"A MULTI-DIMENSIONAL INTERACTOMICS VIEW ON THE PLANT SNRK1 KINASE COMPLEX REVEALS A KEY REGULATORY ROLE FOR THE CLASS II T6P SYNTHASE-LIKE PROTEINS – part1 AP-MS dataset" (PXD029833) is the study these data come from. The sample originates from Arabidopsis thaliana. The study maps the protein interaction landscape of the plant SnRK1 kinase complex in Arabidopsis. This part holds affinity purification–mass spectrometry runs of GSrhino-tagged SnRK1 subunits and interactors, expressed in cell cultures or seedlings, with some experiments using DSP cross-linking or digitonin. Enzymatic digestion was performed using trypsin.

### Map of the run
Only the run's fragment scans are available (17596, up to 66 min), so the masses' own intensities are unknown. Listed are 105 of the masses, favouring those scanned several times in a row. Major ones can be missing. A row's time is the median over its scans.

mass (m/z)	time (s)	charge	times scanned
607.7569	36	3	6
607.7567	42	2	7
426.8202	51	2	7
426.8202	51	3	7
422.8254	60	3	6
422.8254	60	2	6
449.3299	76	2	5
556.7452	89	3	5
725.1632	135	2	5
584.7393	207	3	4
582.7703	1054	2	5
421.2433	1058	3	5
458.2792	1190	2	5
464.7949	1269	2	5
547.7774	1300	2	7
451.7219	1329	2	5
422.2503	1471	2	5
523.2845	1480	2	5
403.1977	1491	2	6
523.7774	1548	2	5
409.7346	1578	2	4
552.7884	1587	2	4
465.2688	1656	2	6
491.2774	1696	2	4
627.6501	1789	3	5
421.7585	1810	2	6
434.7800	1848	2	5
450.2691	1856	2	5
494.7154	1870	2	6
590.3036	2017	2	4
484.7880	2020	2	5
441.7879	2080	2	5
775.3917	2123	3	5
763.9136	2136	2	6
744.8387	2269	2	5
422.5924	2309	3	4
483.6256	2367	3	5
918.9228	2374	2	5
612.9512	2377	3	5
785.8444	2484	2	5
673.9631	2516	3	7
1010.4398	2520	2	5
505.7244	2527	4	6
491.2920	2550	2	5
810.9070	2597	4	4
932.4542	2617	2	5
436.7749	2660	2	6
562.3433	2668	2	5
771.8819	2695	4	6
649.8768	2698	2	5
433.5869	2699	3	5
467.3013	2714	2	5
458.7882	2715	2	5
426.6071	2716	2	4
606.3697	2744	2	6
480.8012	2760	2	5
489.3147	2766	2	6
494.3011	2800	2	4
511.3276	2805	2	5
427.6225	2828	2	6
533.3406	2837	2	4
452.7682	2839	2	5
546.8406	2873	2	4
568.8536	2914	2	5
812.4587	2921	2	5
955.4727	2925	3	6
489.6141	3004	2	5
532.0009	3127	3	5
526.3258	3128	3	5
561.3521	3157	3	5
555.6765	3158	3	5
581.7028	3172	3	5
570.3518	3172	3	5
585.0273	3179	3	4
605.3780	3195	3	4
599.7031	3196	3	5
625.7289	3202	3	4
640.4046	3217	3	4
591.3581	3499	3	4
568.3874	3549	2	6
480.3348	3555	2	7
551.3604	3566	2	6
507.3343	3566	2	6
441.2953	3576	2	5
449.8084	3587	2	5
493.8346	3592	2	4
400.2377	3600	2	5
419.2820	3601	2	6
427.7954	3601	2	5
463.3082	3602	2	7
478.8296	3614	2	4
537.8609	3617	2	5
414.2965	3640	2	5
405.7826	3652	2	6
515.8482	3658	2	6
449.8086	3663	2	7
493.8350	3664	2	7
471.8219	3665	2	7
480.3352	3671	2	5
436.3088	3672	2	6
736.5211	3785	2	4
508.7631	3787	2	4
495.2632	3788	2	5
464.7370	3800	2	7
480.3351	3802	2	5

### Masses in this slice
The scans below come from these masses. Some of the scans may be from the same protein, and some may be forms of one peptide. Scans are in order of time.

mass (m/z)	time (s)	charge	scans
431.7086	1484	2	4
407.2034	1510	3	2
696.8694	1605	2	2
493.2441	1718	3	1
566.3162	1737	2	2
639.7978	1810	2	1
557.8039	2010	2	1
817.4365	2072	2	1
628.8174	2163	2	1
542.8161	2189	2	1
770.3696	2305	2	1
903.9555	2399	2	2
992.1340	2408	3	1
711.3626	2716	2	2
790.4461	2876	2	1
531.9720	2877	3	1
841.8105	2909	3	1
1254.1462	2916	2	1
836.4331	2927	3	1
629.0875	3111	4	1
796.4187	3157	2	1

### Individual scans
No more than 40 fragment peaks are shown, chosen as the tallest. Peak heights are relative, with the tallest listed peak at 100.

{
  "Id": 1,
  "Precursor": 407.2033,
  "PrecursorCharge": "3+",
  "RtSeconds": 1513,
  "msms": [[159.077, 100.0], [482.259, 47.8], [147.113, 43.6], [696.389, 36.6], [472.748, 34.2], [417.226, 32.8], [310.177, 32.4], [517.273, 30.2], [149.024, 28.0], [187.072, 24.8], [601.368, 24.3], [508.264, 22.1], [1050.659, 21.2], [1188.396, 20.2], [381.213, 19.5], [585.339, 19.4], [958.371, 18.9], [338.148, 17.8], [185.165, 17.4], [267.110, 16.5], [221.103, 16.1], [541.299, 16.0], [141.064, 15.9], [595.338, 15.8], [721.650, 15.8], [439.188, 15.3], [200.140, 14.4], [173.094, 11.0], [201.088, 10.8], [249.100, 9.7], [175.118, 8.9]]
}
Candidate: DAAEHTLTAYK
Confidence: 0.99
From: 14-3-3-like protein GF14 chi (GRF1, P42643) (or a close relative)
Fragment ions: 159.077 = a2; 482.259 = y4; 147.113 = y1; 696.389 = y6; 472.748 = y8-18^2+; 417.226 = y7^2+; 310.177 = y2; 517.273 = y9^2+; 187.072 = b2; 508.264 = y9-18^2+; 381.213 = y3; 267.110 = internal EH; 595.338 = y5; 173.094 = internal TA; 201.088 = internal AE; 249.100 = internal EH-18

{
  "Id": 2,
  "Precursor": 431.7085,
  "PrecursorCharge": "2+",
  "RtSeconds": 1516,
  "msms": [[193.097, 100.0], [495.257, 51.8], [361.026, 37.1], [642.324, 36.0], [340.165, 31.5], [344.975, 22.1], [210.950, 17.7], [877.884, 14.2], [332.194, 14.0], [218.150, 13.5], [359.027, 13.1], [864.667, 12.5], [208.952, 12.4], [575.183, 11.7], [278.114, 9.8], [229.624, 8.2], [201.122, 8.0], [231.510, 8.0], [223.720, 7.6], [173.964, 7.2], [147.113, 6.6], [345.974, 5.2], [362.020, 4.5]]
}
Candidate: no reliable match

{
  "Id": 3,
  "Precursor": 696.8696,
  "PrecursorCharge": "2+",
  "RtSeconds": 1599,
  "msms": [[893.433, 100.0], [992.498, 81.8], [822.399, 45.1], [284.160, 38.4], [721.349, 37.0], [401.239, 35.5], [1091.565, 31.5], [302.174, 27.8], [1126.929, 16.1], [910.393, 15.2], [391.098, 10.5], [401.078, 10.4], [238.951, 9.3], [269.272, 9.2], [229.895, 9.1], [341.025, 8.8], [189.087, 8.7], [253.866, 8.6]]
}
Candidate: STIVVATGTTTGER
Confidence: 0.90
From: FCS-Like Zinc finger 5 (FLZ5, Q8VY80)
Fragment ions: 893.433 = y9; 992.498 = y10; 822.399 = y8; 284.160 = b3-18; 721.349 = y7; 401.239 = b4; 1091.565 = y11; 302.174 = b3; 189.087 = b2

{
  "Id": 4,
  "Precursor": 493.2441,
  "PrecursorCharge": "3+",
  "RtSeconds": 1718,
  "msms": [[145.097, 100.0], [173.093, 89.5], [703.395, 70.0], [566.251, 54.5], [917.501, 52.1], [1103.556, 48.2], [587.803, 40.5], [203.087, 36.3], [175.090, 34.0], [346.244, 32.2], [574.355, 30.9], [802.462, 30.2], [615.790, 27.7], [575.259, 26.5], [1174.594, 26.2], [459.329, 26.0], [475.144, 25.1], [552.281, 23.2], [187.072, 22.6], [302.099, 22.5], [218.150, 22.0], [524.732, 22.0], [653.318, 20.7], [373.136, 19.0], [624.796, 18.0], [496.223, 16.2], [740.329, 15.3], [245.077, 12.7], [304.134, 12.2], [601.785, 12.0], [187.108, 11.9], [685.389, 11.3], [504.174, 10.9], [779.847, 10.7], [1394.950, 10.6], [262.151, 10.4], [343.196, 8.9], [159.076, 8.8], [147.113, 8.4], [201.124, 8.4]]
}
Candidate: TAMAGEDVEDIKAK
Confidence: 0.99
From: Heat shock 70 kDa protein 9, mitochondrial (HSP70-9, Q8GUM2)
Fragment ions: 145.097 = a2; 173.093 = b2; 703.395 = y6; 917.501 = y8; 1103.556 = y10; 587.803 = y11^2+; 203.087 = internal AM; 175.090 = internal AM-28; 346.244 = y3; 574.355 = y5; 802.462 = y7; 1174.594 = y11; 459.329 = y4; 552.281 = y10^2+; 187.072 = internal GE; 302.099 = internal GED; 218.150 = y2; 653.318 = y12^2+; 373.136 = internal AGED; 245.077 = internal ED; 304.134 = b3; 685.389 = y6-18; 343.196 = y6-18^2+; 159.076 = internal GE-28; 147.113 = y1; 201.124 = y2-17

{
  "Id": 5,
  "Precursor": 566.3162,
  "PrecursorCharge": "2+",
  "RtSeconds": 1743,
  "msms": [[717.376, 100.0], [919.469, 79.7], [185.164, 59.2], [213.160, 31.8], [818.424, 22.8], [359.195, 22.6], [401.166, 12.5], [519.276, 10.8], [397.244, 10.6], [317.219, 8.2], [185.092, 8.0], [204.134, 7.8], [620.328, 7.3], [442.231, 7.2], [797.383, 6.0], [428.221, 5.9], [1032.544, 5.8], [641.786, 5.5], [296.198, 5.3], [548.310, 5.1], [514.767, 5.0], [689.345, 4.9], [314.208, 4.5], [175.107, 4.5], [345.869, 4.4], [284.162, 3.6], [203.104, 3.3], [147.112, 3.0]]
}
Candidate: VLTTPTSDLGK
Confidence: 0.99
From: 26S proteasome non-ATPase regulatory subunit 4 homolog (RPN10, P55034)
Fragment ions: 717.376 = y7; 919.469 = y9; 185.164 = a2; 213.160 = b2; 818.424 = y8; 359.195 = y7^2+; 401.166 = internal PTSD; 519.276 = y5; 397.244 = b4-18; 317.219 = y3; 185.092 = internal TT-18; 204.134 = y2; 620.328 = y6; 1032.544 = y10; 296.198 = b3-18; 314.208 = b3; 175.107 = internal TT-28; 203.104 = internal TT; 147.112 = y1

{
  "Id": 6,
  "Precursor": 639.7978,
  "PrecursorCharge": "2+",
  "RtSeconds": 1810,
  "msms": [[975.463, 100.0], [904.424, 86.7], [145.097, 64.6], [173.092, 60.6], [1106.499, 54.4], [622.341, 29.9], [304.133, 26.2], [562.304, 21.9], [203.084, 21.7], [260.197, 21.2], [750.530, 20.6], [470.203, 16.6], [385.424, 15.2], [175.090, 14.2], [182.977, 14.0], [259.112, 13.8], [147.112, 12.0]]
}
Against scan 4, this peptide measures about 199.13 Da lighter. The peaks in common include that scan's b2, b3 and y1. Shifted by that mass: that scan's y4 to 260.197 (y2 here), y10 to 904.424 (y8 here), y11 to 975.463 (y9 here).
Candidate: TAMAGEDVEDIK
Confidence: 0.90
From: Heat shock 70 kDa protein 9, mitochondrial (HSP70-9, Q8GUM2)
Fragment ions: 975.463 = y9; 904.424 = y8; 145.097 = a2; 173.092 = b2; 1106.499 = y10; 304.133 = b3; 203.084 = internal AM; 260.197 = y2; 175.090 = internal AM-28; 147.112 = y1

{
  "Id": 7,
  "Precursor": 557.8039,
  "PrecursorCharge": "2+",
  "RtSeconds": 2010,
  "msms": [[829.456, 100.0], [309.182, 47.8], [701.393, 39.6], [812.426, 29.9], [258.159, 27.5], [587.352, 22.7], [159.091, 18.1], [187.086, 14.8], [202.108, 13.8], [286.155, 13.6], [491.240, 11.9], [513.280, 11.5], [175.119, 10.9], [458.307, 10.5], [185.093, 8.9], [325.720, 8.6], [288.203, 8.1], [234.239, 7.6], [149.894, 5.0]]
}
Candidate: VWQNEAVLR
Confidence: 0.99
From: Uncharacterized protein (At1g27435, A0A178W802)
Fragment ions: 829.456 = y7; 701.393 = y6; 812.426 = y7-17; 258.159 = a2; 587.352 = y5; 159.091 = immonium W; 286.155 = b2; 175.119 = y1; 458.307 = y4; 288.203 = y2

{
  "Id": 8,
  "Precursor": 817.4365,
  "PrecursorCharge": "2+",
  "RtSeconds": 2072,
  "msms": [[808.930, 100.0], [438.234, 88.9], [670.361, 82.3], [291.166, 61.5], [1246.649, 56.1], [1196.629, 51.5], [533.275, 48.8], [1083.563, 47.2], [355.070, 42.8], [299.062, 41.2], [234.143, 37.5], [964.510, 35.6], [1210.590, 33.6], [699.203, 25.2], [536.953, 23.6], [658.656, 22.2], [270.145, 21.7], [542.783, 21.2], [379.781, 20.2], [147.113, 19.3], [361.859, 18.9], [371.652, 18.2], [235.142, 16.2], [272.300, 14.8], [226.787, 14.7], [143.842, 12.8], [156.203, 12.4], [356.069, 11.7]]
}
Candidate: RQAVTNPTNTIFGSK
Confidence: 0.90
From: Heat shock 70 kDa protein 9, mitochondrial (HSP70-9, Q8GUM2)
Fragment ions: 808.930 = prec-17^2+; 438.234 = y4; 670.361 = b6; 291.166 = y3; 1196.629 = b11; 533.275 = b10-18^2+; 1083.563 = b10; 234.143 = y2; 964.510 = y9; 147.113 = y1

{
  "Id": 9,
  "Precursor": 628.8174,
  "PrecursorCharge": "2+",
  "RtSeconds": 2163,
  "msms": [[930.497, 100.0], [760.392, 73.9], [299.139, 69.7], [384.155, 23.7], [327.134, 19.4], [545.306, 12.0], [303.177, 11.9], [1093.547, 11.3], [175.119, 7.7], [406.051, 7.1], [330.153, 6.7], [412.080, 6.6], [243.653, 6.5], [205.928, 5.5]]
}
Candidate: YYGISQIEQR
Confidence: 0.99
From: COP9 signalosome complex subunit 4 (CSN4, Q8L5U0)
Fragment ions: 930.497 = y8; 760.392 = y6; 299.139 = a2; 384.155 = b3; 327.134 = b2; 545.306 = y4; 303.177 = y2; 175.119 = y1

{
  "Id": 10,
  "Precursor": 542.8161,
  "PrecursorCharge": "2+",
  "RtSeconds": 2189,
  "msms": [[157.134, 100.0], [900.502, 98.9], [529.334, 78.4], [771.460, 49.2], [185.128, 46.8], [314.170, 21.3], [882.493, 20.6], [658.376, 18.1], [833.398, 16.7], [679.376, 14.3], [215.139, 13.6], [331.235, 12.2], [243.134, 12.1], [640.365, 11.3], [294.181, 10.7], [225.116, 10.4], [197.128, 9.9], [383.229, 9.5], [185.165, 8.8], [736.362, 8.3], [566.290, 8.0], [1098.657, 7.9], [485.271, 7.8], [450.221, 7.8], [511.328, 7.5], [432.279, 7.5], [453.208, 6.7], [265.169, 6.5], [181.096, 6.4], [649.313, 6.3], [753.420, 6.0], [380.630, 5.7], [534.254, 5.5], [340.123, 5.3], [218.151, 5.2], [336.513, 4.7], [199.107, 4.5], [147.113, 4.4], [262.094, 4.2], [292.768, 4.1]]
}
Candidate: AIELEPTLAK
Confidence: 0.99
From: Protein SGT1 homolog B (SGT1B, Q9SUT5)
Fragment ions: 157.134 = a2; 900.502 = y8; 529.334 = y5; 771.460 = y7; 185.128 = b2; 314.170 = b3; 882.493 = y8-18; 658.376 = y6; 215.139 = internal TL; 331.235 = y3; 243.134 = internal IE; 640.365 = y6-18; 197.128 = internal TL-18; 383.229 = internal PTLA; 511.328 = y5-18; 432.279 = y4; 265.169 = y5^2+; 181.096 = internal PT-18; 218.151 = y2; 199.107 = internal PT; 147.113 = y1

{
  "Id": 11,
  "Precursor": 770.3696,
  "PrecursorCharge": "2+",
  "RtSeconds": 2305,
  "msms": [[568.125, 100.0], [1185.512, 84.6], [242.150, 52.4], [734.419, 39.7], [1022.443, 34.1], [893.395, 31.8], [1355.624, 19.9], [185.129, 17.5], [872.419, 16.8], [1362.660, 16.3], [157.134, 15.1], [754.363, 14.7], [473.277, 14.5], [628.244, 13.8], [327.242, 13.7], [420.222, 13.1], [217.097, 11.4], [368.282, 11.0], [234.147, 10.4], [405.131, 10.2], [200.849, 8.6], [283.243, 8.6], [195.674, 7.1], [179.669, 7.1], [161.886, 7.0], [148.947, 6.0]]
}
Candidate: LAGLYESEQEWSK
Confidence: 0.99
From: COP9 signalosome complex subunit 4 (CSN4, Q8L5U0)
Fragment ions: 1185.512 = y9; 242.150 = b3; 1022.443 = y8; 893.395 = y7; 1355.624 = y11; 185.129 = b2; 157.134 = a2; 420.222 = y3; 234.147 = y2

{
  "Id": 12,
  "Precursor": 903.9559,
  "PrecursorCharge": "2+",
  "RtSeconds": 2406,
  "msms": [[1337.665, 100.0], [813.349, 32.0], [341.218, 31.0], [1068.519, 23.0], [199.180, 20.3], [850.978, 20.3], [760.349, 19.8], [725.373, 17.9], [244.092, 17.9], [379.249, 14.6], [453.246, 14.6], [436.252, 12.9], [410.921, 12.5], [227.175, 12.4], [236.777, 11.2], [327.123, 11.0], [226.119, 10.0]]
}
Candidate: IINEPTAAALSYGMNNK
Confidence: 0.90
From: Heat shock 70 kDa protein 9, mitochondrial (HSP70-9, Q8GUM2)
Fragment ions: 1337.665 = y13; 813.349 = y7; 341.218 = b3; 1068.519 = y10; 199.180 = a2; 244.092 = internal NE; 227.175 = b2

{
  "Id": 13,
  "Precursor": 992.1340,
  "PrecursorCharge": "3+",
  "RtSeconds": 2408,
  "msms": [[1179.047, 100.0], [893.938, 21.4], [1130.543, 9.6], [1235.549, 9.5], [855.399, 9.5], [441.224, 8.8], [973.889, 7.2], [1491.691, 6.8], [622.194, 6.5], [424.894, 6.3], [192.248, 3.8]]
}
Candidate: FDLNQPSEQEPSDHQIQLVNVDEHR
Confidence: 0.60
Competing matches: something unlisted (prob. 0.40)
From: FCS-Like Zinc finger 5 (FLZ5, Q8VY80), if the peptide is right
Fragment ions: 1179.047 = y20^2+; 893.938 = y15^2+; 1130.543 = y19^2+; 441.224 = y3

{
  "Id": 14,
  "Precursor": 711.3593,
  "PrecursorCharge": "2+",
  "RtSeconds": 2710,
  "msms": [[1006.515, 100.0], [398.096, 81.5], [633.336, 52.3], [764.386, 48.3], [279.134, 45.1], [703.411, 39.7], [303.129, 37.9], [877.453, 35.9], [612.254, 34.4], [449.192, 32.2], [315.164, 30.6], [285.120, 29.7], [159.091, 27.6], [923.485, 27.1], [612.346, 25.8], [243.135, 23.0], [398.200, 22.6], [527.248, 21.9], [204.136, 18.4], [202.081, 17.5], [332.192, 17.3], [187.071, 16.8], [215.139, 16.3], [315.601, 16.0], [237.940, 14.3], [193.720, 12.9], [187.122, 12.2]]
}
Candidate: SGGTIEIMGLMQGK
Confidence: 0.99
From: COP9 signalosome complex subunit 5a (CSN5A, Q8LAZ7) (or a close relative)
Fragment ions: 1006.515 = y9; 633.336 = y6; 764.386 = y7; 303.129 = b4; 877.453 = y8; 315.164 = y3-17; 285.120 = b4-18; 243.135 = internal IE; 398.200 = b5-18; 527.248 = b6-18; 204.136 = y2; 202.081 = b3; 332.192 = y3; 215.139 = internal TI

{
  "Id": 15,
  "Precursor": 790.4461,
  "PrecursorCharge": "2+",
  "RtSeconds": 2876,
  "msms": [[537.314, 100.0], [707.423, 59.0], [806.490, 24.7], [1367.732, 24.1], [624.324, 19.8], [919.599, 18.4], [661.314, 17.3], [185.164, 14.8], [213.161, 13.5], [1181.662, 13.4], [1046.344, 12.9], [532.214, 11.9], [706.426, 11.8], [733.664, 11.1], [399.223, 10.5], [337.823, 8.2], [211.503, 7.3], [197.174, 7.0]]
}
Candidate: VLGEFDLVGIPPAPR
Confidence: 0.90
From: Heat shock 70 kDa protein 9, mitochondrial (HSP70-9, Q8GUM2)
Fragment ions: 537.314 = y5; 707.423 = y7; 806.490 = y8; 1367.732 = y13; 661.314 = b6; 185.164 = a2; 213.161 = b2; 1181.662 = y11; 399.223 = b4

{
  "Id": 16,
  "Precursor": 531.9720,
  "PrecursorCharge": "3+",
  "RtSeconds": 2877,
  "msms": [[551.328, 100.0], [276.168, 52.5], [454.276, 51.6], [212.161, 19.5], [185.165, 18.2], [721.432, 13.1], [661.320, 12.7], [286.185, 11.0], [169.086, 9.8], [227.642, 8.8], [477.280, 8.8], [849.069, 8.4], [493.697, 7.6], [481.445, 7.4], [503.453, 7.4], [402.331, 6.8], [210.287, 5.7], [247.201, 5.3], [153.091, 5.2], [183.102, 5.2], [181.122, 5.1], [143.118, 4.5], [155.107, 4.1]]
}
Candidate: VLGEFDLVGIPPAPR[Methyl]
Confidence: 0.40
Competing matches: something unlisted (prob. 0.60)
From: Heat shock 70 kDa protein 9, mitochondrial (HSP70-9, Q8GUM2), if the peptide is right
Fragment ions: 551.328 = y5; 276.168 = y5^2+; 454.276 = y4; 185.165 = a2; 721.432 = y7; 661.320 = b6; 286.185 = y2; 227.642 = y4^2+

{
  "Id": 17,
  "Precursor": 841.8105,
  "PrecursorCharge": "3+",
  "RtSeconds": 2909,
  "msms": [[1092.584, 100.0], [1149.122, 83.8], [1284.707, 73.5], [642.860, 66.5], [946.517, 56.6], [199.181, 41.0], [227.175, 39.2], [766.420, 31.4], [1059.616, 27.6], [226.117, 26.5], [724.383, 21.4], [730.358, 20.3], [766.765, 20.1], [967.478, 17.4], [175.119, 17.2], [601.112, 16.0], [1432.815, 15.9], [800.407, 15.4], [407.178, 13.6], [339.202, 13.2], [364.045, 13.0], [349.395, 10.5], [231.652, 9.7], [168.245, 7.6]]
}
Candidate: LLIGTLSHEKFPQLSTEIVLER
Confidence: 0.90
From: Histone deacetylase HDT3 (HDT3, Q9LZR5)
Fragment ions: 1092.584 = y19^2+; 1149.122 = y20^2+; 1284.707 = y11; 642.860 = y11^2+; 946.517 = y8; 199.181 = a2; 227.175 = b2; 766.420 = y20^3+; 226.117 = internal PQ; 175.119 = y1; 339.202 = internal PQL

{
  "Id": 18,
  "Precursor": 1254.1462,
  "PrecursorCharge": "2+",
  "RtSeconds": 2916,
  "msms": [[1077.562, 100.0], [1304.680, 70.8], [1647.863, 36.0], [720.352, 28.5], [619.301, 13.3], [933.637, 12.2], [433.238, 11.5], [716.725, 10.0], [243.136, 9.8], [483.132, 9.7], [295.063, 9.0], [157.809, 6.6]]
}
Candidate: IELSSTTQTEINLPFITADASGAK
Confidence: 0.90
From: Heat shock 70 kDa protein 9, mitochondrial (HSP70-9, Q8GUM2)
Fragment ions: 1077.562 = y11; 1304.680 = y13; 1647.863 = y16; 720.352 = y8; 619.301 = y7; 433.238 = y5; 243.136 = b2

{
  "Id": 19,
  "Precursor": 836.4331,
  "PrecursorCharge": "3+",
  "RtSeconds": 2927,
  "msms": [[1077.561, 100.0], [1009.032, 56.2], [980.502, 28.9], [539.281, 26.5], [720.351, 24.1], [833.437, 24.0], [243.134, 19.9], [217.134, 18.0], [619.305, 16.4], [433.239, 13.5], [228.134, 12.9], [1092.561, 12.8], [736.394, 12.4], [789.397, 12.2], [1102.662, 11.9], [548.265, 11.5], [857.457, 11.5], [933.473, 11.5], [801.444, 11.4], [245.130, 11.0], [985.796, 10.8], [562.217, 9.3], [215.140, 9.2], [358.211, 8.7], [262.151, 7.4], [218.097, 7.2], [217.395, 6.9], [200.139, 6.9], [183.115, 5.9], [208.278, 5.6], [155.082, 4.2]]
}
The same neutral mass as scan 18, in a different charge state and at about the same time. Shared peaks include scan 18's b2, y5, y7, y8 and y11.
Candidate: IELSSTTQTEINLPFITADASGAK
Confidence: 0.90
From: Heat shock 70 kDa protein 9, mitochondrial (HSP70-9, Q8GUM2)
Fragment ions: 1077.561 = y11; 980.502 = y10; 539.281 = y11^2+; 720.351 = y8; 833.437 = y9; 243.134 = b2; 217.134 = internal PF-28; 619.305 = y7; 433.239 = y5; 228.134 = internal IN; 548.265 = y6; 245.130 = internal PF; 215.140 = a2; 358.211 = internal LPF; 200.139 = y2-18

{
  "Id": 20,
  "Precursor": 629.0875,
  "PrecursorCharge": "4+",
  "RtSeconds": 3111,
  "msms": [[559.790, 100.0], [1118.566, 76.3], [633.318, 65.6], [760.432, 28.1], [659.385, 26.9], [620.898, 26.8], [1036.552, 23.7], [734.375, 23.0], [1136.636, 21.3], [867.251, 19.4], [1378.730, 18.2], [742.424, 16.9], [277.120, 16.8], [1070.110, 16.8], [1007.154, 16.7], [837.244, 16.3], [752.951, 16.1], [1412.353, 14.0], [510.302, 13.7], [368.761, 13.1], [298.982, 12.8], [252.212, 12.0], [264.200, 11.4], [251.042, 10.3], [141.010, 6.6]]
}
Candidate: KGNLFVTFEVLFPSSLTDDQKK
Confidence: 0.90
From: DnaJ protein ERDJ3B (ERDJ3B, Q9LZK5)
Fragment ions: 559.790 = y10^2+; 1118.566 = y10; 633.318 = y5; 760.432 = b7; 659.385 = b6; 1036.552 = b9; 734.375 = y6; 1378.730 = y12; 742.424 = b7-18; 277.120 = internal FE

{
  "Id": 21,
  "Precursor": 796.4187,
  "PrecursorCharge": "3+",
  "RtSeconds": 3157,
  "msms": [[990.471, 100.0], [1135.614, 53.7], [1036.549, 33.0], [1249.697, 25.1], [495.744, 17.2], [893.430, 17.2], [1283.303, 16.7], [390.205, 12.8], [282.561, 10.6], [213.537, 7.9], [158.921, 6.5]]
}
Candidate: KGNLFVTFEVLFPSSLTDDQK selected as M+2
Confidence: 0.90
From: DnaJ protein ERDJ3B (ERDJ3B, Q9LZK5)
Fragment ions: 990.471 = y9; 1135.614 = b10; 1036.549 = b9; 495.744 = y9^2+; 893.430 = y8; 390.205 = y3

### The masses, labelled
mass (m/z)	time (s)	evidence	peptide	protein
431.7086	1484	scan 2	unassigned	-
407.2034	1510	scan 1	DAAEHTLTAYK	GRF1 (or a close relative)
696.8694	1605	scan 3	STIVVATGTTTGER	FLZ5
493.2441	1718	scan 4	TAMAGEDVEDIKAK	HSP70-9
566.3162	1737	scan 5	VLTTPTSDLGK	RPN10
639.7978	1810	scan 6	TAMAGEDVEDIK	HSP70-9
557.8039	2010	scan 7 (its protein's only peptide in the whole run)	VWQNEAVLR	Uncharacterized protein (A0A178W802) (rests on one peptide)
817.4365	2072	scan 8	RQAVTNPTNTIFGSK	HSP70-9
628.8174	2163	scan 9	YYGISQIEQR	CSN4
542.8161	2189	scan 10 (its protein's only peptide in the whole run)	AIELEPTLAK	SGT1B (rests on one peptide)
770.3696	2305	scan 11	LAGLYESEQEWSK	CSN4
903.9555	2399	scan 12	IINEPTAAALSYGMNNK	HSP70-9
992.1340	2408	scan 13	FDLNQPSEQEPSDHQIQLVNVDEHR (uncertain)	FLZ5, if the peptide is right
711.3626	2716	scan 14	SGGTIEIMGLMQGK	CSN5A (or a close relative)
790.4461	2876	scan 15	VLGEFDLVGIPPAPR	HSP70-9
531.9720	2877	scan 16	VLGEFDLVGIPPAPR[Methyl] (only a guess)	HSP70-9, if the peptide is right
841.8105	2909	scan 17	LLIGTLSHEKFPQLSTEIVLER	HDT3
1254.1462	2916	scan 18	IELSSTTQTEINLPFITADASGAK	HSP70-9
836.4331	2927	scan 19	IELSSTTQTEINLPFITADASGAK	HSP70-9
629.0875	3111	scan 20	KGNLFVTFEVLFPSSLTDDQKK	ERDJ3B
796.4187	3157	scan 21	KGNLFVTFEVLFPSSLTDDQK selected as M+2	ERDJ3B

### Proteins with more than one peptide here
- Scans 4, 6, 8, 12, 15, 18 and 19: 6 peptides of Heat shock 70 kDa protein 9, mitochondrial (HSP70-9, Q8GUM2). These scans cover residues 106-120, 218-234, 315-338, 497-511 and 618-631 of its 682 residues. Scan 16 may belong here too.
- Scans 9 and 11: 2 peptides of COP9 signalosome complex subunit 4 (CSN4, Q8L5U0). These scans cover residues 102-114 and 200-209 of its 397 residues.
- Scans 20 and 21: 2 peptides of DnaJ protein ERDJ3B (ERDJ3B, Q9LZK5). These scans cover residues 318-339 of its 346 residues.